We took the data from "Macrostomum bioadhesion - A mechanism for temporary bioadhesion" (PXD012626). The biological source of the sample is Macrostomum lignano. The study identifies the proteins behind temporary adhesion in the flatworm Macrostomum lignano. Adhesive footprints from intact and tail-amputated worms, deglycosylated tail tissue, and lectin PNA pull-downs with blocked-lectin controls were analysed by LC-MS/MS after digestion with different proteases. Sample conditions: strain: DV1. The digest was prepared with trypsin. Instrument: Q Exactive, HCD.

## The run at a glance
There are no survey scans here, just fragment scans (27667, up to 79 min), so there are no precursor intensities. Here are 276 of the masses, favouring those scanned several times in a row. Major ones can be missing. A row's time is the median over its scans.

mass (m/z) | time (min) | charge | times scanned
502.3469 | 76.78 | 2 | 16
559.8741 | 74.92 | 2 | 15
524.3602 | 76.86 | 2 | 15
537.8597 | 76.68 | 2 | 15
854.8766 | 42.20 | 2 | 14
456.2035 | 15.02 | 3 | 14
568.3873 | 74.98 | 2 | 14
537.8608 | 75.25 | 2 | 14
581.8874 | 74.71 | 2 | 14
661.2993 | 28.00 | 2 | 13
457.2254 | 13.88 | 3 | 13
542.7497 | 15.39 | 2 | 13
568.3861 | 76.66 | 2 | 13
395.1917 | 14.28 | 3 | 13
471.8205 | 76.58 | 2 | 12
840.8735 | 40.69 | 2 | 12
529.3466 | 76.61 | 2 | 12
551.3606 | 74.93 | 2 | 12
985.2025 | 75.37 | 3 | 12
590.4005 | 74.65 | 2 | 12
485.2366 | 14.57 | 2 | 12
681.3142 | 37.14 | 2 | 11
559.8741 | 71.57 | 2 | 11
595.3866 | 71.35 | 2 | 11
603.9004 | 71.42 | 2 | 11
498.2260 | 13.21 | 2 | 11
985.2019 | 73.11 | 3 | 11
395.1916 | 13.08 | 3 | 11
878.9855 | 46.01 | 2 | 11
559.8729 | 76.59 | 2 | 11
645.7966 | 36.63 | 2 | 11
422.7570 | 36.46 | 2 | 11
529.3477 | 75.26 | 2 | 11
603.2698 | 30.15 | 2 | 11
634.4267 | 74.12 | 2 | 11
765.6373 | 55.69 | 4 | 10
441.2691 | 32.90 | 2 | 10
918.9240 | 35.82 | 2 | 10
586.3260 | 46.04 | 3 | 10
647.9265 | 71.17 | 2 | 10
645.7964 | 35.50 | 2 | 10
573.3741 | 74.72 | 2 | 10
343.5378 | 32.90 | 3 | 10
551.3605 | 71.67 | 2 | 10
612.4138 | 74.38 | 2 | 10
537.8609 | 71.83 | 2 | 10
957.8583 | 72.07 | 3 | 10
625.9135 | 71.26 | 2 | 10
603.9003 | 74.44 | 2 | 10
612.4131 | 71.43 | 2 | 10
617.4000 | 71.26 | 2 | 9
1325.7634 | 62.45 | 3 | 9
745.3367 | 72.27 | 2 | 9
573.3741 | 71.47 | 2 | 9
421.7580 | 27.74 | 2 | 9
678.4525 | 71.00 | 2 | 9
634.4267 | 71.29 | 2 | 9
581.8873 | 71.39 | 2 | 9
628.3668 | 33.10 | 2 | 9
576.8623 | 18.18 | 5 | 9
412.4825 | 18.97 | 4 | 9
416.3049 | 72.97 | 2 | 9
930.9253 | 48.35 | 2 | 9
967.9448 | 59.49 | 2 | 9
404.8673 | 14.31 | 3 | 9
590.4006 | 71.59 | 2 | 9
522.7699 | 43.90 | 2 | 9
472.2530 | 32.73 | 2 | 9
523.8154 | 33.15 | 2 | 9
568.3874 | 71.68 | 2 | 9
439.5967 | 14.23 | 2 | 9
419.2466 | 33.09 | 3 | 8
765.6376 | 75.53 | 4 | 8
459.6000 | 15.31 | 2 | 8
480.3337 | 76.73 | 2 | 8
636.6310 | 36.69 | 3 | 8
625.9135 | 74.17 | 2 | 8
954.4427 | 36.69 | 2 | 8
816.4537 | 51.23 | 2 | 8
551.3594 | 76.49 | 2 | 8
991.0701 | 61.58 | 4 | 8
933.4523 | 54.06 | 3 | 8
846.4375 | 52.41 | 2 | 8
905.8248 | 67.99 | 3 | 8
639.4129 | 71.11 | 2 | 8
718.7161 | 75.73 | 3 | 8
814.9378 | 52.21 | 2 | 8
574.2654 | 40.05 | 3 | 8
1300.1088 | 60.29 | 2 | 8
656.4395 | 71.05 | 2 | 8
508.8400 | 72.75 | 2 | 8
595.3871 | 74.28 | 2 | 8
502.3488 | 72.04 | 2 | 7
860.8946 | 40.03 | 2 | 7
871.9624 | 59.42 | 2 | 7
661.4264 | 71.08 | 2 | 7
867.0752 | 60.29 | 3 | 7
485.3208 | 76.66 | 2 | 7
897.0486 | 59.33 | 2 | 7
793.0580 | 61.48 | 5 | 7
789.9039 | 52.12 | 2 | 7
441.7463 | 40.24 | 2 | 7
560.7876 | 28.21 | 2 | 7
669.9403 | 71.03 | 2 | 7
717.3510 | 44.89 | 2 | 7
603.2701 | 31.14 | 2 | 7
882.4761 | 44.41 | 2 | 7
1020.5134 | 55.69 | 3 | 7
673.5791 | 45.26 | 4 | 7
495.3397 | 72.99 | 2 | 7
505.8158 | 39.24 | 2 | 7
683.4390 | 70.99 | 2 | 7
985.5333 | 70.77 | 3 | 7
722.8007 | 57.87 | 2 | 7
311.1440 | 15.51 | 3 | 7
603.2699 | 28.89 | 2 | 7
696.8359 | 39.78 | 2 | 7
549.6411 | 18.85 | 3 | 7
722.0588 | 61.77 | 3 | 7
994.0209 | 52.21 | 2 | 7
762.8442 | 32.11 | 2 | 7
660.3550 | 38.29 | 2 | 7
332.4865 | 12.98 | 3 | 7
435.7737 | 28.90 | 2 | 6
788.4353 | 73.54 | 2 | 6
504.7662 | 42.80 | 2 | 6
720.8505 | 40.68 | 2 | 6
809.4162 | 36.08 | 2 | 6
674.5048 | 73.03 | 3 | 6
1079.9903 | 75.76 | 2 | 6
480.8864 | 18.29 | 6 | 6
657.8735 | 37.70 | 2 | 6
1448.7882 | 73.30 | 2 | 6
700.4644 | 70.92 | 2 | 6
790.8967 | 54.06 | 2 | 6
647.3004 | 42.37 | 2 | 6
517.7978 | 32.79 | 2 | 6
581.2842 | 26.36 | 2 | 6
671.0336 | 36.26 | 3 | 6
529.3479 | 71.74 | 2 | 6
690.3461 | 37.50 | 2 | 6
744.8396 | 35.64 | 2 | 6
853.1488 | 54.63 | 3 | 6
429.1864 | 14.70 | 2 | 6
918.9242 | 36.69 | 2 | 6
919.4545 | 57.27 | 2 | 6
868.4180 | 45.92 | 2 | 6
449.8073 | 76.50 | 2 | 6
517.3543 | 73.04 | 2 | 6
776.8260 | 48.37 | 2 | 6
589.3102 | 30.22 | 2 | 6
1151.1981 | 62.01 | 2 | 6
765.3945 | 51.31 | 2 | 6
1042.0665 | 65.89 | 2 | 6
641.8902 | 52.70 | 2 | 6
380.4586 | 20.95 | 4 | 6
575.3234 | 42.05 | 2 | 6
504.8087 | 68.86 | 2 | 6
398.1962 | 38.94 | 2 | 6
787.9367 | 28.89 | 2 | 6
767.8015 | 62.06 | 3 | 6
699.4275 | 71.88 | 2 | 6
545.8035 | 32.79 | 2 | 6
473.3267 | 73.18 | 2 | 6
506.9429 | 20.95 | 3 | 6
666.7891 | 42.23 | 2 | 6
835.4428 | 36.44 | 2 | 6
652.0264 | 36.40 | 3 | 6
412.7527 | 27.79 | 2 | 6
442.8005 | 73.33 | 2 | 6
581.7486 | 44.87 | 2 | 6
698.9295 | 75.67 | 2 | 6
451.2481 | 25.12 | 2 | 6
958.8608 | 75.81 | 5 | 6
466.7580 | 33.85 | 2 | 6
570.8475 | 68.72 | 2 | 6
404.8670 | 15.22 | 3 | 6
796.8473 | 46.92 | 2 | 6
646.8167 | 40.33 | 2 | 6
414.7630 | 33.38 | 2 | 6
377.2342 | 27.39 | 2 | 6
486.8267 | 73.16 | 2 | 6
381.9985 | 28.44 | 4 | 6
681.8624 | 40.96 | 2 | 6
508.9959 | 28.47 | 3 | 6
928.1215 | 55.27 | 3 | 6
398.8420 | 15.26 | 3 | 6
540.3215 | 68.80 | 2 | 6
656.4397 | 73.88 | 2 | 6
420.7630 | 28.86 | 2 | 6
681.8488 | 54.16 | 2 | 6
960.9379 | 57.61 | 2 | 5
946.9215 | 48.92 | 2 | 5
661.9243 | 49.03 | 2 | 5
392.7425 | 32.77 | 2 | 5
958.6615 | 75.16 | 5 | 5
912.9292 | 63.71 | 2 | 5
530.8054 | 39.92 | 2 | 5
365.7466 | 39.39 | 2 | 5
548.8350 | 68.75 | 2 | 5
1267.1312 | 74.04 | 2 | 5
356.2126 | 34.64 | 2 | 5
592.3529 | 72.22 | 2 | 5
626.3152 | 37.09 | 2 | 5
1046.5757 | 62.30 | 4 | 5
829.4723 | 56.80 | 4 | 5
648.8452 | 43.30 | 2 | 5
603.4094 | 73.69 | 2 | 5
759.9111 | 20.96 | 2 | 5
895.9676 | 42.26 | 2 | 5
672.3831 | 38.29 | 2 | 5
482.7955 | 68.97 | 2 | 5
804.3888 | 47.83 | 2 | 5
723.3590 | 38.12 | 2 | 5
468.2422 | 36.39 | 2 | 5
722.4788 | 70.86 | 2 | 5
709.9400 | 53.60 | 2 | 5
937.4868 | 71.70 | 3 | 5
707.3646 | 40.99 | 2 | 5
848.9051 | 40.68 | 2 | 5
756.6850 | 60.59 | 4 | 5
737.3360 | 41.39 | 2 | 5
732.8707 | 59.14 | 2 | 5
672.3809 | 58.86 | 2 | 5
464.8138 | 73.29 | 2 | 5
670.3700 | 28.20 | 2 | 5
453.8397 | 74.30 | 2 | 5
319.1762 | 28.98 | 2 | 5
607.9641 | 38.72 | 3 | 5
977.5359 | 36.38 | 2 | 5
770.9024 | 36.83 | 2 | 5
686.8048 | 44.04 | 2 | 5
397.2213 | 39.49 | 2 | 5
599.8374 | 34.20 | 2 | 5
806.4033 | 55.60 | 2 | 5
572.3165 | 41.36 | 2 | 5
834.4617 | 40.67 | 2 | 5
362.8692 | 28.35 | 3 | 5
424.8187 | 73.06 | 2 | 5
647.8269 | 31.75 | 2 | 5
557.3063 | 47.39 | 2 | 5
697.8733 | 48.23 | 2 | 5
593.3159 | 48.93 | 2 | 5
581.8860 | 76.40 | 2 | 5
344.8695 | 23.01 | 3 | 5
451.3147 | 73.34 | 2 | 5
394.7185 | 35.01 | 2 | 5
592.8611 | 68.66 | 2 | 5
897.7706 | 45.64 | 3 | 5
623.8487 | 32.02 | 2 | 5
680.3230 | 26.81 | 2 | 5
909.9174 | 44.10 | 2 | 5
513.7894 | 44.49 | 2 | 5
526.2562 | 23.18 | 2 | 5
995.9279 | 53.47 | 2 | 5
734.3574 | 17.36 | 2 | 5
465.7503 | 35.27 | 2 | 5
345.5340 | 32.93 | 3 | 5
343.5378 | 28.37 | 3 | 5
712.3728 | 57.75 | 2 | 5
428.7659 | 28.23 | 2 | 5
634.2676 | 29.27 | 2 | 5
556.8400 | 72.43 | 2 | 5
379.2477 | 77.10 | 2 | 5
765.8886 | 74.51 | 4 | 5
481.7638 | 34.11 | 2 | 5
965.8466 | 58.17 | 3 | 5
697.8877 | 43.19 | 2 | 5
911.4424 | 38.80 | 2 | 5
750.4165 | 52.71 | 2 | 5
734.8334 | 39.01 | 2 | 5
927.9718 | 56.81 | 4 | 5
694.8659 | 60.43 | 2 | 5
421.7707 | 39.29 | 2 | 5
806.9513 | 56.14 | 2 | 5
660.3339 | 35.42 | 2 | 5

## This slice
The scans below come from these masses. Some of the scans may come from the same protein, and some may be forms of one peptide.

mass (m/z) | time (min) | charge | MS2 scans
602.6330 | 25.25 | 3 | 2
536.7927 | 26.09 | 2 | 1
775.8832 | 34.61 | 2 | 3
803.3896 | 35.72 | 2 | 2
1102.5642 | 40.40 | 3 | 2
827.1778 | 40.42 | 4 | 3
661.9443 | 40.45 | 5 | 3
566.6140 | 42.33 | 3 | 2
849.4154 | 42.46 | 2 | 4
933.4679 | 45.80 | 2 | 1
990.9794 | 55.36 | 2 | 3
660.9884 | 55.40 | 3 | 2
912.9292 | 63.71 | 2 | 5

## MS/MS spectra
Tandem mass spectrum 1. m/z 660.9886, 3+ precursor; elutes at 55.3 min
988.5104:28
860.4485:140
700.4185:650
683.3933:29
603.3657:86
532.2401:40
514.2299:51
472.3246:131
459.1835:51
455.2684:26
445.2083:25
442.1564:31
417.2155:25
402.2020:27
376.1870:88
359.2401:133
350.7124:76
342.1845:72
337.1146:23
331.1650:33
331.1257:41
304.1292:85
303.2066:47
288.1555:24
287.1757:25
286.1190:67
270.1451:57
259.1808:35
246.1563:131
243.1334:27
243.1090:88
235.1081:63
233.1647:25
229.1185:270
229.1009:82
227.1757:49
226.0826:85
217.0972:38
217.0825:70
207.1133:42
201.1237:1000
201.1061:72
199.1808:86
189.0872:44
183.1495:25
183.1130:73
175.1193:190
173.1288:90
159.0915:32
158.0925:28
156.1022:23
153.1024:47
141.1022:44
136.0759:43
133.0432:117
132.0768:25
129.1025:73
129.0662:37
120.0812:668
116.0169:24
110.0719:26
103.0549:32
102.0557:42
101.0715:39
Matched peaks: y1+ 175.1193, y2+ 246.1563, y3+ 359.2401, y4+ 472.3246, y5+ 603.3657, y6+ 700.4185, y6++ 350.7124, y7+ 860.4485, y8+ 988.5104, b2+ 229.1185, b3+ 376.1870, y1-NH3+ 158.0925, y6-NH3+ 683.3933, b4-H2O+ 445.2083, b5-H2O+ 532.2401, a2+ 201.1237, internal-SE-CO 189.0872, internal-LL-CO 199.1808, internal-PM-CO 201.1061, internal-FS-CO 207.1133, internal-SE 217.0825, internal-FS-H2O 217.0972, internal-LL 227.1757, internal-PM 229.1009, internal-FS 235.1081, internal-NQ 243.1090, internal-SSI-H2O 270.1451, internal-SSI 288.1555, internal-SEN 331.1257, internal-PML 342.1845, internal-PMLL 455.2684, internal-SENQ 459.1835, imm. Q 101.0715, imm. E 102.0557, imm. F 120.0812, imm. C(cam) 133.0432
Putative peptide: DLFSSISENQC[Carbamidomethyl]PMLLAR
Estimated probability: 99%
From: VWFD domain-containing protein (A0A1I8JE62)

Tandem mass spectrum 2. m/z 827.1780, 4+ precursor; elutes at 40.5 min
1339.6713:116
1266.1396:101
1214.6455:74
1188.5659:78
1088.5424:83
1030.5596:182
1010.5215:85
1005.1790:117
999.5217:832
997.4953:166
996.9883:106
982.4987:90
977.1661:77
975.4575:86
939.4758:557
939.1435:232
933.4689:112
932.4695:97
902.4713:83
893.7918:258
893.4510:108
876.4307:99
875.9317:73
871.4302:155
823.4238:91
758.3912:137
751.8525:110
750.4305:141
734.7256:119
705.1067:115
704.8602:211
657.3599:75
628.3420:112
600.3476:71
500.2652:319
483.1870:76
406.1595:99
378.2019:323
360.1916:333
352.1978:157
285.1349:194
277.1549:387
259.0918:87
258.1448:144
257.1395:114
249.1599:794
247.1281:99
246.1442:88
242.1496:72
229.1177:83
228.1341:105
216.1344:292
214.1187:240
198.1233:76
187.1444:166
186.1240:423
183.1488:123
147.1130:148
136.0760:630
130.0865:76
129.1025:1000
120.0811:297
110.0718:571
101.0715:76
Matched peaks: y1+ 147.1130, y7+ 902.4713, y8+ 999.5217, y8++ 500.2652, y10+ 1214.6455, y11++ 657.3599, y22++ 1266.1396, y23++ 1339.6713, y23+++ 893.4510, y24+++ 939.1435, y26+++ 1010.5215, b2+ 277.1549, b3+ 378.2019, b5+ 628.3420, b15++ 875.9317, b16++ 932.4695, b17++ 996.9883, y1-H2O+ 129.1025, y1-NH3+ 130.0865, y2-NH3+ 258.1448, y8-NH3+ 982.4987, b3-H2O+ 360.1916, b7-H2O+ 871.4302, a2+ 249.1599, a5+ 600.3476, internal-SK-H2O 198.1233, internal-SK 216.1344, internal-IN 228.1341, internal-EV 229.1177, internal-HF-CO 257.1395, internal-HF 285.1349, internal-TIH 352.1978, imm. Q 101.0715, imm. H 110.0718, imm. F 120.0811, imm. Y 136.0760, b15++ isotope 876.4307, y23+++ isotope 893.7918, y24+++ isotope 939.4758, b17++ isotope 997.4953
Putative peptide: YITIHFNTDSSRPFAIEVSKPINRDEQK
Estimated probability: 90%
From: VWFD domain-containing protein (A0A1I8JE62)

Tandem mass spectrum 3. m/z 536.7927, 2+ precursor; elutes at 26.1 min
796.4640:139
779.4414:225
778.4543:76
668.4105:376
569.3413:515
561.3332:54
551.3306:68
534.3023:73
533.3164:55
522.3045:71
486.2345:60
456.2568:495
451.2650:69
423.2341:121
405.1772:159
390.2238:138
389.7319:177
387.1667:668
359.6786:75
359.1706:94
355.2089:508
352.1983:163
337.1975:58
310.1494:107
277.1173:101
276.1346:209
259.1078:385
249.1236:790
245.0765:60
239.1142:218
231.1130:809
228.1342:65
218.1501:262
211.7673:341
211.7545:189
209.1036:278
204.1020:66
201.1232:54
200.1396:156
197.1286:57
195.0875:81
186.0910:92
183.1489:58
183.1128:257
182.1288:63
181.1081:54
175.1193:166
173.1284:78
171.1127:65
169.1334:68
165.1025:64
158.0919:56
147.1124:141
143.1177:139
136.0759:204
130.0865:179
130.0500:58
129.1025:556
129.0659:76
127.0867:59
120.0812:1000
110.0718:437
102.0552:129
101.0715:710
Matched peaks: y1+ 147.1124, y2+ 218.1501, y3+ 355.2089, y4+ 456.2568, y5+ 569.3413, y6+ 668.4105, y7+ 796.4640, b2+ 277.1173, b3+ 405.1772, y1-H2O+ 129.1025, y1-NH3+ 130.0865, y2-H2O+ 200.1396, y2-NH3+ 201.1232, y3-H2O+ 337.1975, y5-H2O+ 551.3306, y7-H2O+ 778.4543, y7-NH3+ 779.4414, y7-H2O++ 389.7319, y7-NH3++ 390.2238, b2-H2O+ 259.1078, b3-H2O+ 387.1667, b4-H2O+ 486.2345, a1+ 102.0552, a2+ 249.1236, internal-HA-CO 181.1081, internal-HA 209.1036, internal-QV 228.1342, internal-TH 239.1142, internal-FQ 276.1346, internal-THA 310.1494, internal-LTH 352.1983, internal-LTHA 423.2341, internal-VLTH 451.2650, imm. Q 101.0715, imm. H 110.0718, imm. F 120.0812
Putative peptide: EFQVLTHAK
Estimated probability: 99%
From: VWFD domain-containing protein (A0A1I8JE62)

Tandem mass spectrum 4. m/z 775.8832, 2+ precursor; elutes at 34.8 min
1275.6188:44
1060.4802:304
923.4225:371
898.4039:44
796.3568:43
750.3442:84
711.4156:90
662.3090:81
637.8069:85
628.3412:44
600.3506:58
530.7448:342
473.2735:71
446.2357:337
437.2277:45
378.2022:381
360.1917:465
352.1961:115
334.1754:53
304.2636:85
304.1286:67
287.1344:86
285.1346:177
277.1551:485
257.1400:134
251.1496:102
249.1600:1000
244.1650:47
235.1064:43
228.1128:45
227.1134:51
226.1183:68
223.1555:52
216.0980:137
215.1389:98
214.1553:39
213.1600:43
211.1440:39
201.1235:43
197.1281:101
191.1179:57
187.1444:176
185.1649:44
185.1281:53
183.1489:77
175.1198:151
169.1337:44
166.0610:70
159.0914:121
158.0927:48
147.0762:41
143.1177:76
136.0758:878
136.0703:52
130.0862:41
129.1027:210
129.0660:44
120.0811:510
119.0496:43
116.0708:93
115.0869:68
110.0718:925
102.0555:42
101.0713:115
Compared with scan 2, the neutral mass is about 1754.93 Da lighter. Recurring here: that scan's b2+, b3+ and b5+.
Matched peaks: y1+ 116.0708, y4+ 446.2357, y6+ 662.3090, y8+ 923.4225, y9+ 1060.4802, y9++ 530.7448, y11++ 637.8069, b2+ 277.1551, b3+ 378.2022, b5+ 628.3412, b3-H2O+ 360.1917, b4-H2O+ 473.2735, a2+ 249.1600, a5+ 600.3506, internal-IT-CO 187.1444, internal-IT-H2O 197.1281, internal-IT 215.1389, internal-NT 216.0980, internal-IH-CO 223.1555, internal-IH 251.1496, internal-HF-CO 257.1400, internal-HF 285.1346, internal-TIH 352.1961, imm. H 110.0718, imm. F 120.0811, imm. Y 136.0758
Putative peptide: YITIHFNTDSSRP
Estimated probability: 99%
From: VWFD domain-containing protein (A0A1I8JE62)

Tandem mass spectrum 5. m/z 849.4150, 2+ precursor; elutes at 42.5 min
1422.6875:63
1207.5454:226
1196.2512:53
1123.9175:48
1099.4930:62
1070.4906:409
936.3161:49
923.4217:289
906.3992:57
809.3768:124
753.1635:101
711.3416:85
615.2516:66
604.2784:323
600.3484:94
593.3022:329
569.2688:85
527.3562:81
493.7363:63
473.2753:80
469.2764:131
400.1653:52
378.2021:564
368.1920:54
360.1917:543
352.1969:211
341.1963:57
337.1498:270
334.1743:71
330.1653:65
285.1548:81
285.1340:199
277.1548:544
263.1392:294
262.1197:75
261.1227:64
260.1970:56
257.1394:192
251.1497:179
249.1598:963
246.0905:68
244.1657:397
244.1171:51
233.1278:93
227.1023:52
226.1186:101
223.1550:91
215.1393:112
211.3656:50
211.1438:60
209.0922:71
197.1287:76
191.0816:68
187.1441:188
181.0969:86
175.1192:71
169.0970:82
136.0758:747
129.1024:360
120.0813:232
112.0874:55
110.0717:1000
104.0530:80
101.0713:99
Compared with scan 4, the neutral mass is about 147.06 Da heavier. The peaks in common include scan 4's b2+ and b3+. Shifted by that mass: scan 4's y1+ to 263.1392 (y2+ here), y4+ to 593.3022 (y5+ here), y6+ to 809.3768 (y7+ here), y8+ to 1070.4906 (y9+ here), y9+ to 1207.5454 (y10+ here).
Matched peaks: y2+ 263.1392, y5+ 593.3022, y7+ 809.3768, y8+ 923.4217, y9+ 1070.4906, y10+ 1207.5454, y10++ 604.2784, y12++ 711.3416, b2+ 277.1548, b3+ 378.2021, y8-NH3+ 906.3992, b3-H2O+ 360.1917, b4-H2O+ 473.2753, a2+ 249.1598, internal-IT-CO 187.1441, internal-IT-H2O 197.1287, internal-IT 215.1393, internal-IH-CO 223.1550, internal-IH 251.1497, internal-HF-CO 257.1394, internal-FN 262.1197, internal-HF 285.1340, internal-TIH 352.1969, imm. H 110.0717, imm. R-NH3 112.0874, imm. F 120.0813, imm. Y 136.0758
Putative peptide: YITIHFNTDSSRPF
Estimated probability: 99%
From: VWFD domain-containing protein (A0A1I8JE62)

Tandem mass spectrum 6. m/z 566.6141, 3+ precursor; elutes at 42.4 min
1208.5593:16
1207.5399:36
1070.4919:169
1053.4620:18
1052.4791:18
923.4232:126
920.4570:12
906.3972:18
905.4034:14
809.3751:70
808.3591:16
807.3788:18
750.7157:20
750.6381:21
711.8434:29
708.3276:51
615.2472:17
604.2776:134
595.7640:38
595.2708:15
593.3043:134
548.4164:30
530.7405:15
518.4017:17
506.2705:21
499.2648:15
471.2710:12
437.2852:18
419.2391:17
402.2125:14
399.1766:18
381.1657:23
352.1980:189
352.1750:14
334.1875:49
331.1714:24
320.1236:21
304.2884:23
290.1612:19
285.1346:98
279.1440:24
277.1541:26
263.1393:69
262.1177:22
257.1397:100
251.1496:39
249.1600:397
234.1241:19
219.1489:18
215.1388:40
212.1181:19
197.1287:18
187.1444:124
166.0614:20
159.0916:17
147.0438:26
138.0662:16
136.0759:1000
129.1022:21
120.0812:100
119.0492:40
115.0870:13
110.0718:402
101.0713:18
The same neutral mass as scan 5, in a different charge state and at about the same time. The peaks in common include that scan's b2+, y2+, y5+, y7+, y8+, y9+, y10+ and y10++.
Matched peaks: y2+ 263.1393, y3+ 419.2391, y4+ 506.2705, y5+ 593.3043, y6+ 708.3276, y7+ 809.3751, y8+ 923.4232, y9+ 1070.4919, y10+ 1207.5399, y10++ 604.2776, b2+ 277.1541, y3-NH3+ 402.2125, y8-H2O+ 905.4034, y8-NH3+ 906.3972, y9-H2O+ 1052.4791, y9-NH3+ 1053.4620, y10-H2O++ 595.2708, y10-NH3++ 595.7640, a2+ 249.1600, internal-IT-CO 187.1444, internal-IT-H2O 197.1287, internal-IT 215.1388, internal-FN-CO 234.1241, internal-IH 251.1496, internal-HF-CO 257.1397, internal-FN 262.1177, internal-HF 285.1346, internal-SSR 331.1714, internal-TIH-H2O 334.1875, internal-TIH 352.1980, internal-HFN 399.1766, internal-TIHF 499.2648, imm. H 110.0718, imm. F 120.0812, imm. Y 136.0759
Putative peptide: YITIHFNTDSSRPF
Estimated probability: 99%
From: VWFD domain-containing protein (A0A1I8JE62)

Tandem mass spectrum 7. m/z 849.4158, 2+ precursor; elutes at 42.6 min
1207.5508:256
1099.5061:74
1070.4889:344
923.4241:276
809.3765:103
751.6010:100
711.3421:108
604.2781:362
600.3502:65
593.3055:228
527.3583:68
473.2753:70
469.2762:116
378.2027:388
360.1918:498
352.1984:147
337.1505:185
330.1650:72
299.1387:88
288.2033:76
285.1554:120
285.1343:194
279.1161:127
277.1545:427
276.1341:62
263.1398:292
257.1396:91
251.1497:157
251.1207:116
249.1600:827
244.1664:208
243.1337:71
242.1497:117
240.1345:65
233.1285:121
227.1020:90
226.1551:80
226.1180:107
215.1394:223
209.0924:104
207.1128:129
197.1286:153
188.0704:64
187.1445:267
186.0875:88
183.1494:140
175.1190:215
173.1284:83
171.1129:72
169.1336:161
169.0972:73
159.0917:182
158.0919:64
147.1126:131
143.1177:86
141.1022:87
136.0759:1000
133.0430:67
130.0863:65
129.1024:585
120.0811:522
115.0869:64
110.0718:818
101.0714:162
Same precursor as scan 5 and at about the same time. Recurring here: scan 5's y2+, y5+, y7+, y8+, y9+, y10+, y10++ and y12++.
Matched peaks: y2+ 263.1398, y5+ 593.3055, y7+ 809.3765, y8+ 923.4241, y9+ 1070.4889, y10+ 1207.5508, y10++ 604.2781, y12++ 711.3421, b2+ 277.1545, b3+ 378.2027, b3-H2O+ 360.1918, b4-H2O+ 473.2753, a2+ 249.1600, internal-IT-CO 187.1445, internal-IT-H2O 197.1286, internal-IT 215.1394, internal-IH 251.1497, internal-HF-CO 257.1396, internal-HF 285.1343, internal-TIH 352.1984, imm. H 110.0718, imm. F 120.0811, imm. Y 136.0759
Putative peptide: YITIHFNTDSSRPF
Estimated probability: 99%
From: VWFD domain-containing protein (A0A1I8JE62)

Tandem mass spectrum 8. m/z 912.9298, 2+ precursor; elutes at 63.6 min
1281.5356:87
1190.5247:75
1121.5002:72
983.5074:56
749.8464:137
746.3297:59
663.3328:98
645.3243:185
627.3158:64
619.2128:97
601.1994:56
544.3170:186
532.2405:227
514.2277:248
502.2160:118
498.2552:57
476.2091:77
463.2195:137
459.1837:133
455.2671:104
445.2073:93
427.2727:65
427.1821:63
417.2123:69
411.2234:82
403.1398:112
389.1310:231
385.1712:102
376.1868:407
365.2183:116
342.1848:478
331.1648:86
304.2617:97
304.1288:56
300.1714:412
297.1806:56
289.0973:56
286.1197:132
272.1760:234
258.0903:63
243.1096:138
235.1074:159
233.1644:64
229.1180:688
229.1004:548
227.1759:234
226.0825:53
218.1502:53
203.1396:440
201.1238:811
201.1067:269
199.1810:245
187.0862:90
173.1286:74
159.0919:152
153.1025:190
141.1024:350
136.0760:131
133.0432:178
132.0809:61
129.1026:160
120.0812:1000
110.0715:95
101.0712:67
Relative to scan 1, this peptide measures about 156.10 Da lighter. The peaks in common include that scan's b2+ and b3+. Moved by the same mass: scan 1's y3+ to 203.1396 (y2+ here), y6+ to 544.3170 (y5+ here).
Matched peaks: y2+ 203.1396, y5+ 544.3170, b2+ 229.1180, b3+ 376.1868, b4+ 463.2195, b6+ 663.3328, b10+ 1121.5002, b11+ 1281.5356, b4-H2O+ 445.2073, b5-H2O+ 532.2405, b6-H2O+ 645.3243, a2+ 201.1238, internal-PML 342.1848, internal-C[Carbamidomethyl]PM 389.1310, internal-NQC[Carbamidomethyl] 403.1398, internal-PMLL 455.2671, internal-SENQ 459.1837, internal-C[Carbamidomethyl]PML 502.2160, imm. Q 101.0712, imm. F 120.0812, imm. C(cam) 133.0432
Putative peptide: DLFSSISENQC[Carbamidomethyl]PMLLA
Estimated probability: 90%
From: VWFD domain-containing protein (A0A1I8JE62)

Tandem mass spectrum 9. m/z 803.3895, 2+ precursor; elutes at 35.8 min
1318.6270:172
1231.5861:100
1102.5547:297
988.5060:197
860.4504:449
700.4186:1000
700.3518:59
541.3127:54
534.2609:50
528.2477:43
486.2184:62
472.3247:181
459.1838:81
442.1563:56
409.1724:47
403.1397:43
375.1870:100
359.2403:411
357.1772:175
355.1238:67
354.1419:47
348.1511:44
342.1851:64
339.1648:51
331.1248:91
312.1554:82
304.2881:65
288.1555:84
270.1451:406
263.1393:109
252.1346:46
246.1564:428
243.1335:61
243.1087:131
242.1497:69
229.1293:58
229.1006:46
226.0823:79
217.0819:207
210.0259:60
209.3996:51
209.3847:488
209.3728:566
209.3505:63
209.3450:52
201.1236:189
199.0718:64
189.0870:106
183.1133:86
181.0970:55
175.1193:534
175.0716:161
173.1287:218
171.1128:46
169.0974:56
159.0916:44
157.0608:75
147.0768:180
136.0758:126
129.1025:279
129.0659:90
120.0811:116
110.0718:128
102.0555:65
Compared with scan 1, the neutral mass is about 375.18 Da lighter. Shared peaks include that scan's y1+, y2+, y3+, y4+, y6+, y7+ and y8+.
Matched peaks: y1+ 175.1193, y2+ 246.1564, y3+ 359.2403, y4+ 472.3247, y6+ 700.4186, y7+ 860.4504, y8+ 988.5060, y9+ 1102.5547, y10+ 1231.5861, y11+ 1318.6270, b2+ 175.0716, b3+ 288.1555, b4+ 375.1870, y2-NH3+ 229.1293, b2-H2O+ 157.0608, b3-H2O+ 270.1451, b4-H2O+ 357.1772, b5-H2O+ 486.2184, a2+ 147.0768, internal-SI-CO 173.1287, internal-SI-H2O 183.1133, internal-SE-CO 189.0870, internal-SE-H2O 199.0718, internal-SI 201.1236, internal-SE 217.0819, internal-PM 229.1006, internal-NQ 243.1087, internal-SEN 331.1248, internal-PML 342.1851, internal-NQC[Carbamidomethyl] 403.1397, internal-SENQ 459.1838, imm. E 102.0555
Putative peptide: SSISENQC[Carbamidomethyl]PMLLAR
Estimated probability: 99%
From: VWFD domain-containing protein (A0A1I8JE62)

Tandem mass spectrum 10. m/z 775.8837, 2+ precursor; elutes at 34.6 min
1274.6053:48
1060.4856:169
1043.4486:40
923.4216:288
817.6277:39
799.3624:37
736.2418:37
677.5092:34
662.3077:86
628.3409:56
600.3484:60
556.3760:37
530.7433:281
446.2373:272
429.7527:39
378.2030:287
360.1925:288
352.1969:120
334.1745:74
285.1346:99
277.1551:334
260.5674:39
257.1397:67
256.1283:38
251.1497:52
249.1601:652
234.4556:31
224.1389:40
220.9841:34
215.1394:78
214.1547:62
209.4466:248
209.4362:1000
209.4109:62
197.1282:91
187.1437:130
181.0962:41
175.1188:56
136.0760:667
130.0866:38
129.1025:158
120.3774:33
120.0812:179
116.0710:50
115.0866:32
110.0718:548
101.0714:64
The same precursor as scan 4 and at about the same time. Recurring here: scan 4's b3+, b5+, y1+, y4+, y6+, y8+, y9+ and y9++.
Matched peaks: y1+ 116.0710, y4+ 446.2373, y6+ 662.3077, y8+ 923.4216, y9+ 1060.4856, y9++ 530.7433, y11+ 1274.6053, b2+ 277.1551, b3+ 378.2030, b5+ 628.3409, y9-NH3+ 1043.4486, b3-H2O+ 360.1925, a2+ 249.1601, a5+ 600.3484, internal-IT-CO 187.1437, internal-IT-H2O 197.1282, internal-IT 215.1394, internal-IH 251.1497, internal-HF-CO 257.1397, internal-HF 285.1346, internal-TIH 352.1969, imm. H 110.0718, imm. F 120.0812, imm. Y 136.0760
Putative peptide: YITIHFNTDSSRP
Estimated probability: 99%
From: VWFD domain-containing protein (A0A1I8JE62)

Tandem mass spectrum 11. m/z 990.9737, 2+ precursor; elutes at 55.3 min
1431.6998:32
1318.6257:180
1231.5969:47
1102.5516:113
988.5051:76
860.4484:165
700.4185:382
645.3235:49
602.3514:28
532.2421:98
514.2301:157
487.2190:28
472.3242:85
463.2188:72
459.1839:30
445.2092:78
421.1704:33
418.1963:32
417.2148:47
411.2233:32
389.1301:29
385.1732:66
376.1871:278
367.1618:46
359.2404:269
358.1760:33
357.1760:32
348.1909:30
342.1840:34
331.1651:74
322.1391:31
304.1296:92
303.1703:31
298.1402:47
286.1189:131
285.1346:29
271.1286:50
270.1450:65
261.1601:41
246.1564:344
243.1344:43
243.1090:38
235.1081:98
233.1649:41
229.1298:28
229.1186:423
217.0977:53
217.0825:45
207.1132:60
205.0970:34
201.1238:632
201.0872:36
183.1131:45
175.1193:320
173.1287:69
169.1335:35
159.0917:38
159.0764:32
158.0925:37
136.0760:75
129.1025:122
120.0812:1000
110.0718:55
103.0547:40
The same neutral mass as scan 1, at another charge and at about the same time. The peaks in common include scan 1's b3+, y1+, y2+, y3+, y4+, y6+, y7+ and y8+.
Matched peaks: y1+ 175.1193, y2+ 246.1564, y3+ 359.2404, y4+ 472.3242, y6+ 700.4185, y7+ 860.4484, y8+ 988.5051, y9+ 1102.5516, y10+ 1231.5969, y11+ 1318.6257, y12+ 1431.6998, b2+ 229.1186, b3+ 376.1871, b4+ 463.2188, y1-NH3+ 158.0925, y2-NH3+ 229.1298, b3-H2O+ 358.1760, b4-H2O+ 445.2092, b5-H2O+ 532.2421, b6-H2O+ 645.3235, a2+ 201.1238, a3+ 348.1909, internal-FS-CO 207.1132, internal-SE 217.0825, internal-FS-H2O 217.0977, internal-LF-CO 233.1649, internal-FS 235.1081, internal-NQ 243.1090, internal-LF 261.1601, internal-FSS-H2O 304.1296, internal-FSS 322.1391, internal-PML 342.1840, internal-C[Carbamidomethyl]PM 389.1301, internal-SENQ 459.1839, imm. F 120.0812
Putative peptide: DLFSSISENQC[Carbamidomethyl]PMLLAR
Estimated probability: 90%
From: VWFD domain-containing protein (A0A1I8JE62)

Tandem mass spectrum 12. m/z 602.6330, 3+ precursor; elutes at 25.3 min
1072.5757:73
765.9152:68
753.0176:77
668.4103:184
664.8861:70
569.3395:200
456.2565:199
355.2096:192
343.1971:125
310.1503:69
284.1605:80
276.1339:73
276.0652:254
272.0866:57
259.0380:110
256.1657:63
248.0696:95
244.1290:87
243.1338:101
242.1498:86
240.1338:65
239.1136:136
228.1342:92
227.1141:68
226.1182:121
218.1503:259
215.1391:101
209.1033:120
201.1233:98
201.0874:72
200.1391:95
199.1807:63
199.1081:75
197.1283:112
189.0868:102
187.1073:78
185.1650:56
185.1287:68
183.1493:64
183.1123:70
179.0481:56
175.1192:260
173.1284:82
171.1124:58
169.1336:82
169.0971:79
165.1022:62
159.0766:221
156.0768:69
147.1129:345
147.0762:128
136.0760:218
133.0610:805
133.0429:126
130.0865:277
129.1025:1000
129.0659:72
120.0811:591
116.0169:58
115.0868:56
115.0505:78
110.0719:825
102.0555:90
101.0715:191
Compared with scan 3, this peptide measures about 733.31 Da heavier. The peaks in common include that scan's y1+, y2+, y3+, y4+, y5+ and y6+.
Matched peaks: y1+ 147.1129, y2+ 218.1503, y3+ 355.2096, y4+ 456.2565, y5+ 569.3395, y6+ 668.4103, y9+ 1072.5757, y11++ 664.8861, y13++ 765.9152, b2+ 276.0652, y1-H2O+ 129.1025, y1-NH3+ 130.0865, y2-H2O+ 200.1391, y2-NH3+ 201.1233, a2+ 248.0696, internal-THA 310.1503, imm. Q 101.0715, imm. E 102.0555, imm. H 110.0719, imm. F 120.0811, imm. C(cam) 133.0429
Putative peptide: DC[Carbamidomethyl]SDKKEFQVLTHAK
Estimated probability: 99%
From: VWFD domain-containing protein (A0A1I8JE62)

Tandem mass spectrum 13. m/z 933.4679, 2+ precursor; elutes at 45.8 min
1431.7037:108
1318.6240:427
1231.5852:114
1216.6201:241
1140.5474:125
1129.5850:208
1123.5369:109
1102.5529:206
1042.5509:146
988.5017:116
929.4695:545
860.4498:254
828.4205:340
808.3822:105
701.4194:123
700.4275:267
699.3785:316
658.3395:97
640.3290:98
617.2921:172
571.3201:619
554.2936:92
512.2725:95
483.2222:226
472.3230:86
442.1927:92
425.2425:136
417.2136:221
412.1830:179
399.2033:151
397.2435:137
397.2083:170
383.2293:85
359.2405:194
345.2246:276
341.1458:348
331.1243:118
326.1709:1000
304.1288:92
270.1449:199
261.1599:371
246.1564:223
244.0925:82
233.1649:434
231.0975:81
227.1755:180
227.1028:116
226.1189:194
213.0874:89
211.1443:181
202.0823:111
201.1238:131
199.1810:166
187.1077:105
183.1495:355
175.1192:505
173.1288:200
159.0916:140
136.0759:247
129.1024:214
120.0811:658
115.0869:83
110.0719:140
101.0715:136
Relative to scan 11, this peptide measures about 115.01 Da lighter. The peaks in common include scan 11's y3+, y4+, y7+, y8+, y9+, y10+, y11+ and y12+.
Matched peaks: y1+ 175.1192, y2+ 246.1564, y3+ 359.2405, y4+ 472.3230, y7+ 860.4498, y8+ 988.5017, y9+ 1102.5529, y10+ 1231.5852, y11+ 1318.6240, y12+ 1431.7037, b2+ 261.1599, b4-H2O+ 417.2136, a2+ 233.1649, internal-SEN 331.1243, imm. Q 101.0715, imm. F 120.0811
Putative peptide: LFSSISENQC[Carbamidomethyl]PMLLAR
Estimated probability: 99%
From: VWFD domain-containing protein (A0A1I8JE62)

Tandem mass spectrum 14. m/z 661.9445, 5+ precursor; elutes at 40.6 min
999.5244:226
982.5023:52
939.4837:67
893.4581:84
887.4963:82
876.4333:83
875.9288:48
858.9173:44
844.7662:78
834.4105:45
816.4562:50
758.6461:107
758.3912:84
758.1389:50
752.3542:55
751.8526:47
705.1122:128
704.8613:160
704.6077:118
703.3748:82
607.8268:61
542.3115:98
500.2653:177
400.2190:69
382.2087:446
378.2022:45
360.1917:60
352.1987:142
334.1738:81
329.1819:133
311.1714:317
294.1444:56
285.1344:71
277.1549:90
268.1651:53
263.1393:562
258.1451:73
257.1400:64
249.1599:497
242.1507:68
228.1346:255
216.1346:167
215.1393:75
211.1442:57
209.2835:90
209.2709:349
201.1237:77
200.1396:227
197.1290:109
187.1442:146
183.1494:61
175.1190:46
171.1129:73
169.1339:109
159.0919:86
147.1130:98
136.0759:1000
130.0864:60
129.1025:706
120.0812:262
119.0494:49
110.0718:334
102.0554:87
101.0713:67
Same neutral mass as scan 2, in a different charge state and at about the same time. Shared peaks include that scan's b2+, b3+, b15++, y1+, y8+, y8++ and y23+++.
Matched peaks: y1+ 147.1130, y8+ 999.5244, y8++ 500.2653, y10++ 607.8268, y23+++ 893.4581, b2+ 277.1549, b3+ 378.2022, b15++ 875.9288, y1-H2O+ 129.1025, y1-NH3+ 130.0864, y2-NH3+ 258.1451, y8-NH3+ 982.5023, b3-H2O+ 360.1917, a2+ 249.1599, internal-TIH 352.1987, imm. Q 101.0713, imm. E 102.0554, imm. H 110.0718, imm. F 120.0812, imm. Y 136.0759, b15++ isotope 876.4333
Putative peptide: YITIHFNTDSSRPFAIEVSKPINRDEQK
Estimated probability: 90%
From: VWFD domain-containing protein (A0A1I8JE62)
Likely co-fragmented peptide: LGAPVALTLEAGGR/2 at m/z 662.88, with b2+ 171.1129, y1+ 175.1190, b3+ 242.1507, y7+ 703.3748, y8+ 816.4562, y9+ 887.4963

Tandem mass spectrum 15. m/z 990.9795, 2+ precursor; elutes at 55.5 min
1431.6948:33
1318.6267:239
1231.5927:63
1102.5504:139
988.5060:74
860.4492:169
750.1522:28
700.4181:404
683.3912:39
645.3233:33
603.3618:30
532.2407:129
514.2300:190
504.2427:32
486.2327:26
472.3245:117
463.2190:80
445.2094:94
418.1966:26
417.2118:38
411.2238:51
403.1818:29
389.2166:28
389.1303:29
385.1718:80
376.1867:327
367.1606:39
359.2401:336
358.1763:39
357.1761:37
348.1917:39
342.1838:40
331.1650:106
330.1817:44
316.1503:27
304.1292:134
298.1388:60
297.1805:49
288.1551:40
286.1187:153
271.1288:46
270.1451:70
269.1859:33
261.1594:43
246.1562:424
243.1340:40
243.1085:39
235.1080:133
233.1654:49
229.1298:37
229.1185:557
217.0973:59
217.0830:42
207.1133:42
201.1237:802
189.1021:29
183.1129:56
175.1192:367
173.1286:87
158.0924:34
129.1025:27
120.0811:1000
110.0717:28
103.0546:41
The same neutral mass as scan 1, at another charge and at about the same time. The peaks in common include scan 1's y1+, y2+, y3+, y4+, y5+, y6+, y7+ and y8+.
Matched peaks: y1+ 175.1192, y2+ 246.1562, y3+ 359.2401, y4+ 472.3245, y5+ 603.3618, y6+ 700.4181, y7+ 860.4492, y8+ 988.5060, y9+ 1102.5504, y10+ 1231.5927, y11+ 1318.6267, b2+ 229.1185, b3+ 376.1867, b4+ 463.2190, y1-NH3+ 158.0924, y2-NH3+ 229.1298, y6-NH3+ 683.3912, b3-H2O+ 358.1763, b4-H2O+ 445.2094, b5-H2O+ 532.2407, b6-H2O+ 645.3233, a2+ 201.1237, a3+ 348.1917, internal-FS-CO 207.1133, internal-SE 217.0830, internal-FS-H2O 217.0973, internal-LF-CO 233.1654, internal-FS 235.1080, internal-NQ 243.1085, internal-LF 261.1594, internal-SSI-H2O 270.1451, internal-SSI 288.1551, internal-PML 342.1838, internal-C[Carbamidomethyl]PM 389.1303, imm. F 120.0811
Putative peptide: DLFSSISENQC[Carbamidomethyl]PMLLAR
Estimated probability: 99%
From: VWFD domain-containing protein (A0A1I8JE62)

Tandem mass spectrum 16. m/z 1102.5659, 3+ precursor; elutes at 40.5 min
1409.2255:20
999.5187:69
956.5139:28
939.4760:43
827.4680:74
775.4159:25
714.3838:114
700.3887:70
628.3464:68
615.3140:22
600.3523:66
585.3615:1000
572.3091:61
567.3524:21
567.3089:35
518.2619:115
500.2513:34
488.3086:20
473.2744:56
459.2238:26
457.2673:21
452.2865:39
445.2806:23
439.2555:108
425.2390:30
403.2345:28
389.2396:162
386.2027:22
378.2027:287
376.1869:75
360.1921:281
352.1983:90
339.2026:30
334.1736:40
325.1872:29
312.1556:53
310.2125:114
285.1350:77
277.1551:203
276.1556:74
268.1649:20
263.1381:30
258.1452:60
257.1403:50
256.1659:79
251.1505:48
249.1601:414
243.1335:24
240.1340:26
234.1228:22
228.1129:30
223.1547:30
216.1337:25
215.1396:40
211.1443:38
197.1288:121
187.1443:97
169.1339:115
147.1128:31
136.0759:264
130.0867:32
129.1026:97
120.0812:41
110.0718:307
The same neutral mass as scan 2, in a different charge state and at about the same time. The peaks in common include scan 2's b2+, b3+, b5+, y1+ and y8+.
Matched peaks: y1+ 147.1128, y8+ 999.5187, b2+ 277.1551, b3+ 378.2027, b5+ 628.3464, b6+ 775.4159, y1-H2O+ 129.1026, y1-NH3+ 130.0867, y2-NH3+ 258.1452, y3-H2O+ 386.2027, b3-H2O+ 360.1921, b4-H2O+ 473.2744, a2+ 249.1601, a5+ 600.3523, internal-PIN 325.1872, internal-TIH 352.1983, imm. H 110.0718, imm. F 120.0812, imm. Y 136.0759
Putative peptide: YITIHFNTDSSRPFAIEVSKPINRDEQK
Estimated probability: 60%
From: VWFD domain-containing protein (A0A1I8JE62), if the peptide is right

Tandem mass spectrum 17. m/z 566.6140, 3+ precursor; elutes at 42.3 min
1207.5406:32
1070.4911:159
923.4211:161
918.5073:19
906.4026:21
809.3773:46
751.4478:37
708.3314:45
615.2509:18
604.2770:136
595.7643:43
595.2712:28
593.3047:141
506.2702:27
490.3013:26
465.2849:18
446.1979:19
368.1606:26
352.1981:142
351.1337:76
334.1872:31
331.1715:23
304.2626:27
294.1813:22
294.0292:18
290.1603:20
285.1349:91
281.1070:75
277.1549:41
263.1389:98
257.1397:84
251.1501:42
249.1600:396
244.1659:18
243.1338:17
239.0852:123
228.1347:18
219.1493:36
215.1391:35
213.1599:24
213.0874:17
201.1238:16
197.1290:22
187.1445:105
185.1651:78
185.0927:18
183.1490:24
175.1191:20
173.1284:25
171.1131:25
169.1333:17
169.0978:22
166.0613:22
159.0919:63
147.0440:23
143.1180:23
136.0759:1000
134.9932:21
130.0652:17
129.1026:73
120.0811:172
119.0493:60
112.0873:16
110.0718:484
Same precursor as scan 6 and at about the same time. Shared peaks include scan 6's y4+, y5+, y6+, y7+, y8+, y9+, y10+ and y10++.
Matched peaks: y2+ 263.1389, y4+ 506.2702, y5+ 593.3047, y6+ 708.3314, y7+ 809.3773, y8+ 923.4211, y9+ 1070.4911, y10+ 1207.5406, y10++ 604.2770, b2+ 277.1549, y8-NH3+ 906.4026, y10-H2O++ 595.2712, y10-NH3++ 595.7643, a2+ 249.1600, internal-IT-CO 187.1445, internal-IT-H2O 197.1290, internal-IT 215.1391, internal-IH 251.1501, internal-HF-CO 257.1397, internal-HF 285.1349, internal-SSR 331.1715, internal-TIH-H2O 334.1872, internal-TIH 352.1981, internal-DSSR 446.1979, internal-ITIH 465.2849, imm. H 110.0718, imm. R-NH3 112.0873, imm. F 120.0811, imm. Y 136.0759
Putative peptide: YITIHFNTDSSRPF
Estimated probability: 99%
From: VWFD domain-containing protein (A0A1I8JE62)

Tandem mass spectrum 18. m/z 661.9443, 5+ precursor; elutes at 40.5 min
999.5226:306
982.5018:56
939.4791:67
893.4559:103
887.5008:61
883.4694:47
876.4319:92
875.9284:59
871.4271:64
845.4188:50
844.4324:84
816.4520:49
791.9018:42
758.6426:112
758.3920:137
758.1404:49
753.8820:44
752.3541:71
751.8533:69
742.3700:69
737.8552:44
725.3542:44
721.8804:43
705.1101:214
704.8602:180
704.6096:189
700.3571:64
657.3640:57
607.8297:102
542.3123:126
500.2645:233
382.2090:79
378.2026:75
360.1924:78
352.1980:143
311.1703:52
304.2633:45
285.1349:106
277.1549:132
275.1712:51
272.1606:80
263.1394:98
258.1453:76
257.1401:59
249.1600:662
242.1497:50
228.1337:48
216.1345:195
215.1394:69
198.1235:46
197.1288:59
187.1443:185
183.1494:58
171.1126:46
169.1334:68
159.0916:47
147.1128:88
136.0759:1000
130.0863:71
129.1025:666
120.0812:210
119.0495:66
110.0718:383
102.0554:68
Same precursor as scan 14 and at about the same time. Shared peaks include scan 14's b2+, b3+, b15++, y1+, y8+, y8++, y10++ and y23+++.
Matched peaks: y1+ 147.1128, y2+ 275.1712, y8+ 999.5226, y8++ 500.2645, y10++ 607.8297, y11++ 657.3640, y12++ 721.8804, y22+++ 844.4324, y23+++ 893.4559, b2+ 277.1549, b3+ 378.2026, b15++ 875.9284, y1-H2O+ 129.1025, y1-NH3+ 130.0863, y2-NH3+ 258.1453, y8-NH3+ 982.5018, b3-H2O+ 360.1924, a2+ 249.1600, internal-IT-CO 187.1443, internal-IT-H2O 197.1288, internal-SK-H2O 198.1235, internal-IT 215.1394, internal-SK 216.1345, internal-IN 228.1337, internal-HF-CO 257.1401, internal-HF 285.1349, internal-TIH 352.1980, internal-PINRDE 725.3542, imm. E 102.0554, imm. H 110.0718, imm. F 120.0812, imm. Y 136.0759, b15++ isotope 876.4319
Putative peptide: YITIHFNTDSSRPFAIEVSKPINRDEQK
Estimated probability: 90%
From: VWFD domain-containing protein (A0A1I8JE62)

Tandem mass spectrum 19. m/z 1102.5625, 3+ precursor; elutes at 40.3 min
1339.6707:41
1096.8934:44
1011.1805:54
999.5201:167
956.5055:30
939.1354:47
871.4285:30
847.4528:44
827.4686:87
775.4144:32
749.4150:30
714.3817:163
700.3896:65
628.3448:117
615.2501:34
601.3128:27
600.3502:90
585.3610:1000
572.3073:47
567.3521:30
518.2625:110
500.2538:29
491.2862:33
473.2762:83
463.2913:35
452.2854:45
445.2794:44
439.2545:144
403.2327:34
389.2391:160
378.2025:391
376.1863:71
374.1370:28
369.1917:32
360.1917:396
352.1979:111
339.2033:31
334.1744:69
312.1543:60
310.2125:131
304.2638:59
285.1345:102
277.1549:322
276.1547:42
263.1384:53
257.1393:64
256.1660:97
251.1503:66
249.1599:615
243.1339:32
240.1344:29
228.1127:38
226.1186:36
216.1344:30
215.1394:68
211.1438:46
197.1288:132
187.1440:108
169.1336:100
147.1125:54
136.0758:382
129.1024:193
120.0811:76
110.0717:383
The same neutral mass as scan 2, in a different charge state and at about the same time. Shared peaks include scan 2's b2+, b3+, b5+, y1+, y8+ and y23++.
Matched peaks: y1+ 147.1125, y8+ 999.5201, y23++ 1339.6707, b2+ 277.1549, b3+ 378.2025, b4+ 491.2862, b5+ 628.3448, b6+ 775.4144, y1-H2O+ 129.1024, b3-H2O+ 360.1917, b4-H2O+ 473.2762, a2+ 249.1599, a4+ 463.2913, a5+ 600.3502, prec-NH3+++ 1096.8934, internal-IT-CO 187.1440, internal-IT-H2O 197.1288, internal-PI 211.1438, internal-IT 215.1394, internal-SK 216.1344, internal-IE 243.1339, internal-IH 251.1503, internal-HF-CO 257.1393, internal-HF 285.1345, internal-TIH 352.1979, imm. H 110.0717, imm. F 120.0811, imm. Y 136.0758
Putative peptide: YITIHFNTDSSRPFAIEVSKPINRDEQK
Estimated probability: 90%
From: VWFD domain-containing protein (A0A1I8JE62)

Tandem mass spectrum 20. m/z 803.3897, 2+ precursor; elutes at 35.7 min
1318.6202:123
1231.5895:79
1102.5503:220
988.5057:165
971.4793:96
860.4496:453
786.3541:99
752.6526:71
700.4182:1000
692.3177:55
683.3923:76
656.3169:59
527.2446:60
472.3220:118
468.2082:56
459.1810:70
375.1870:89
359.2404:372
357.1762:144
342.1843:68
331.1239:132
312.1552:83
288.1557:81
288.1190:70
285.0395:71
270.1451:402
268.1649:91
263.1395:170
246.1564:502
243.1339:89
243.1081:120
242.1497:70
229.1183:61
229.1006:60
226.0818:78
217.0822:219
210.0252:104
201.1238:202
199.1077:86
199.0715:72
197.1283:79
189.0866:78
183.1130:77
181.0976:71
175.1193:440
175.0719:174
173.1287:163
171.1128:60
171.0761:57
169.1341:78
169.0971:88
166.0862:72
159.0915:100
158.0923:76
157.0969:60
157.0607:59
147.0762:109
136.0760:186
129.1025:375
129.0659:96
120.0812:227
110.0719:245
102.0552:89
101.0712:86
Same precursor as scan 9 and at about the same time. The peaks in common include scan 9's y3+, y4+, y6+, y7+, y8+, y9+, y10+ and y11+.
Matched peaks: y1+ 175.1193, y2+ 246.1564, y3+ 359.2404, y4+ 472.3220, y6+ 700.4182, y7+ 860.4496, y8+ 988.5057, y9+ 1102.5503, y10+ 1231.5895, y11+ 1318.6202, b2+ 175.0719, b3+ 288.1557, b4+ 375.1870, y1-NH3+ 158.0923, y6-NH3+ 683.3923, y8-NH3+ 971.4793, b2-H2O+ 157.0607, b3-H2O+ 270.1451, b4-H2O+ 357.1762, a2+ 147.0762, internal-SI-CO 173.1287, internal-SI-H2O 183.1130, internal-SE-CO 189.0866, internal-SE-H2O 199.0715, internal-SI 201.1238, internal-SE 217.0822, internal-PM 229.1006, internal-NQ 243.1081, internal-SEN 331.1239, internal-PML 342.1843, internal-SENQ 459.1810, imm. Q 101.0712, imm. E 102.0552
Putative peptide: SSISENQC[Carbamidomethyl]PMLLAR
Estimated probability: 99%
From: VWFD domain-containing protein (A0A1I8JE62)

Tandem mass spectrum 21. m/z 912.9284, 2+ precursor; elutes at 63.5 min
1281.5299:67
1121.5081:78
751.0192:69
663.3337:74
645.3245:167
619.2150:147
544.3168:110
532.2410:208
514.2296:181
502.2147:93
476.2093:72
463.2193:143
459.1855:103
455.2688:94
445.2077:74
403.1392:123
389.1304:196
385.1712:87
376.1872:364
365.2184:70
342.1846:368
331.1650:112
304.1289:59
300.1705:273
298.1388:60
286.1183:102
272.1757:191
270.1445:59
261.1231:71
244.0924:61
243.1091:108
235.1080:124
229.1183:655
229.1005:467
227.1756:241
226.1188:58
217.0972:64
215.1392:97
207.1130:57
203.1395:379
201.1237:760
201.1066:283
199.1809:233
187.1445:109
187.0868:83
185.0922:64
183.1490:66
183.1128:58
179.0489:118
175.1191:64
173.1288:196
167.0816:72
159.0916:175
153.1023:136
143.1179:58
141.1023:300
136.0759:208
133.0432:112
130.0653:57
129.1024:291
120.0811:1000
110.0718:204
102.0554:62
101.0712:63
The same precursor as scan 8 and at about the same time. Shared peaks include scan 8's b2+, b3+, b4+, b6+, b10+, b11+, y2+ and y5+.
Matched peaks: y2+ 203.1395, y5+ 544.3168, b2+ 229.1183, b3+ 376.1872, b4+ 463.2193, b6+ 663.3337, b10+ 1121.5081, b11+ 1281.5299, b4-H2O+ 445.2077, b5-H2O+ 532.2410, b6-H2O+ 645.3245, a2+ 201.1237, internal-PML 342.1846, internal-C[Carbamidomethyl]PM 389.1304, internal-NQC[Carbamidomethyl] 403.1392, internal-PMLL 455.2688, internal-SENQ 459.1855, internal-C[Carbamidomethyl]PML 502.2147, imm. Q 101.0712, imm. E 102.0554, imm. F 120.0811, imm. C(cam) 133.0432
Putative peptide: DLFSSISENQC[Carbamidomethyl]PMLLA
Estimated probability: 90%
From: VWFD domain-containing protein (A0A1I8JE62)

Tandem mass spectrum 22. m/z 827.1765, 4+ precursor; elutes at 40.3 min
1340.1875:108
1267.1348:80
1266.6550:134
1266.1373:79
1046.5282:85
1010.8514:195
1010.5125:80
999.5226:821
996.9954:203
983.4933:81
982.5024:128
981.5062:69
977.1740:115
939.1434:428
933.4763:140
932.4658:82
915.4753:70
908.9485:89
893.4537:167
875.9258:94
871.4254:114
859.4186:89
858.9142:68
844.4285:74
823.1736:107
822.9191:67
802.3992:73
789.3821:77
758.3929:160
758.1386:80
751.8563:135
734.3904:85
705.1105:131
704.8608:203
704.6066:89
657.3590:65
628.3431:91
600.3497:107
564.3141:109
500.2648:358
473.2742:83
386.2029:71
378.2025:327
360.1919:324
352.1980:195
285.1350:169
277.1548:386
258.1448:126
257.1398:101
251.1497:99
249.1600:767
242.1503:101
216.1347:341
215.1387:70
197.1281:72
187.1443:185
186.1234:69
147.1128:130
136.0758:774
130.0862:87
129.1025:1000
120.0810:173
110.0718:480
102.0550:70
The same precursor as scan 2 and at about the same time. Shared peaks include scan 2's y1+, y8+, y8++, y11++, y22++, y23+++, y24+++ and y26+++.
Matched peaks: y1+ 147.1128, y6+ 789.3821, y8+ 999.5226, y8++ 500.2648, y9++ 564.3141, y11++ 657.3590, y19+++ 734.3904, y22++ 1266.1373, y22+++ 844.4285, y23+++ 893.4537, y24+++ 939.1434, y26+++ 1010.5125, y26++++ 758.1386, b2+ 277.1548, b3+ 378.2025, b5+ 628.3431, b15++ 875.9258, b16++ 932.4658, b17++ 996.9954, b18++ 1046.5282, y1-H2O+ 129.1025, y1-NH3+ 130.0862, y2-NH3+ 258.1448, y3-H2O+ 386.2029, y8-H2O+ 981.5062, y8-NH3+ 982.5024, b3-H2O+ 360.1919, b4-H2O+ 473.2742, a2+ 249.1600, a5+ 600.3497, prec-NH3++++ 822.9191, internal-IT-CO 187.1443, internal-IT-H2O 197.1281, internal-IT 215.1387, internal-SK 216.1347, internal-IH 251.1497, internal-HF-CO 257.1398, internal-HF 285.1350, internal-TIH 352.1980, imm. E 102.0550, imm. H 110.0718, imm. F 120.0810, imm. Y 136.0758, y26++++ isotope 758.3929, prec-NH3++++ isotope 823.1736, y26+++ isotope 1010.8514
Putative peptide: YITIHFNTDSSRPFAIEVSKPINRDEQK
Estimated probability: 99%
From: VWFD domain-containing protein (A0A1I8JE62)

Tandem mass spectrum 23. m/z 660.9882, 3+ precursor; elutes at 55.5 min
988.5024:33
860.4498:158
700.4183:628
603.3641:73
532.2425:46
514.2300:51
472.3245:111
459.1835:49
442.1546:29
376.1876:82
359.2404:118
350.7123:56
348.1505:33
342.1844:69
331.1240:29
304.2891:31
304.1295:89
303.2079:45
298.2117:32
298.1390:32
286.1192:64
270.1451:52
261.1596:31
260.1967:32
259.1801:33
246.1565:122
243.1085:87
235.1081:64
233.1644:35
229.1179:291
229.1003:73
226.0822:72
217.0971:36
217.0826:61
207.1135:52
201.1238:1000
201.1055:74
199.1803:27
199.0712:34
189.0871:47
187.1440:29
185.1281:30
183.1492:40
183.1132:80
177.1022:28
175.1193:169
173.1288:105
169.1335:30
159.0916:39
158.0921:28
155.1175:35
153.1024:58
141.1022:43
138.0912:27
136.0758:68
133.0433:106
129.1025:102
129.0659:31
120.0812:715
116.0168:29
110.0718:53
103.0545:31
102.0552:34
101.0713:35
The same precursor as scan 1 and at about the same time. Recurring here: that scan's y2+, y3+, y4+, y5+, y6+, y6++, y7+ and y8+.
Matched peaks: y1+ 175.1193, y2+ 246.1565, y3+ 359.2404, y4+ 472.3245, y5+ 603.3641, y6+ 700.4183, y6++ 350.7123, y7+ 860.4498, y8+ 988.5024, b2+ 229.1179, b3+ 376.1876, y1-NH3+ 158.0921, b5-H2O+ 532.2425, a2+ 201.1238, internal-LA 185.1281, internal-SE-CO 189.0871, internal-SE-H2O 199.0712, internal-PM-CO 201.1055, internal-FS-CO 207.1135, internal-SE 217.0826, internal-FS-H2O 217.0971, internal-PM 229.1003, internal-LF-CO 233.1644, internal-FS 235.1081, internal-NQ 243.1085, internal-LF 261.1596, internal-LLA 298.2117, internal-SEN 331.1240, internal-PML 342.1844, internal-SENQ 459.1835, imm. Q 101.0713, imm. E 102.0552, imm. F 120.0812, imm. C(cam) 133.0433
Putative peptide: DLFSSISENQC[Carbamidomethyl]PMLLAR
Estimated probability: 99%
From: VWFD domain-containing protein (A0A1I8JE62)

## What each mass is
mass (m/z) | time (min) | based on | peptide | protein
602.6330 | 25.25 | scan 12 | DC[Carbamidomethyl]SDKKEFQVLTHAK | VWFD domain-containing protein (A0A1I8JE62)
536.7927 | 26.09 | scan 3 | EFQVLTHAK | VWFD domain-containing protein (A0A1I8JE62)
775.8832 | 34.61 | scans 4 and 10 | YITIHFNTDSSRP | VWFD domain-containing protein (A0A1I8JE62)
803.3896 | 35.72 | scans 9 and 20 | SSISENQC[Carbamidomethyl]PMLLAR | VWFD domain-containing protein (A0A1I8JE62)
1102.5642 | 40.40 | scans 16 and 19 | YITIHFNTDSSRPFAIEVSKPINRDEQK | VWFD domain-containing protein (A0A1I8JE62)
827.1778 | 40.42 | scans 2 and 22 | YITIHFNTDSSRPFAIEVSKPINRDEQK | VWFD domain-containing protein (A0A1I8JE62)
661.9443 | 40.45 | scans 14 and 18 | YITIHFNTDSSRPFAIEVSKPINRDEQK | VWFD domain-containing protein (A0A1I8JE62)
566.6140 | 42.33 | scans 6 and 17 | YITIHFNTDSSRPF | VWFD domain-containing protein (A0A1I8JE62)
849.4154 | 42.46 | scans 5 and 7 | YITIHFNTDSSRPF | VWFD domain-containing protein (A0A1I8JE62)
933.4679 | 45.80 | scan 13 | LFSSISENQC[Carbamidomethyl]PMLLAR | VWFD domain-containing protein (A0A1I8JE62)
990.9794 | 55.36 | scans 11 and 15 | DLFSSISENQC[Carbamidomethyl]PMLLAR | VWFD domain-containing protein (A0A1I8JE62)
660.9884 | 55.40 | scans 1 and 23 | DLFSSISENQC[Carbamidomethyl]PMLLAR | VWFD domain-containing protein (A0A1I8JE62)
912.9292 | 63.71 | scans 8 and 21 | DLFSSISENQC[Carbamidomethyl]PMLLA | VWFD domain-containing protein (A0A1I8JE62)

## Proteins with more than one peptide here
- Scans 1, 2, 3, 4, 5, 6, 7, 8, 9, 10, 11, 12, 13, 14, 15, 17, 18, 19, 20, 21, 22 and 23: 9 peptides of VWFD domain-containing protein (A0A1I8JE62). These scans cover residues 1453-1484 and 1489-1516 of its 2081 residues. Scan 16 may belong here too.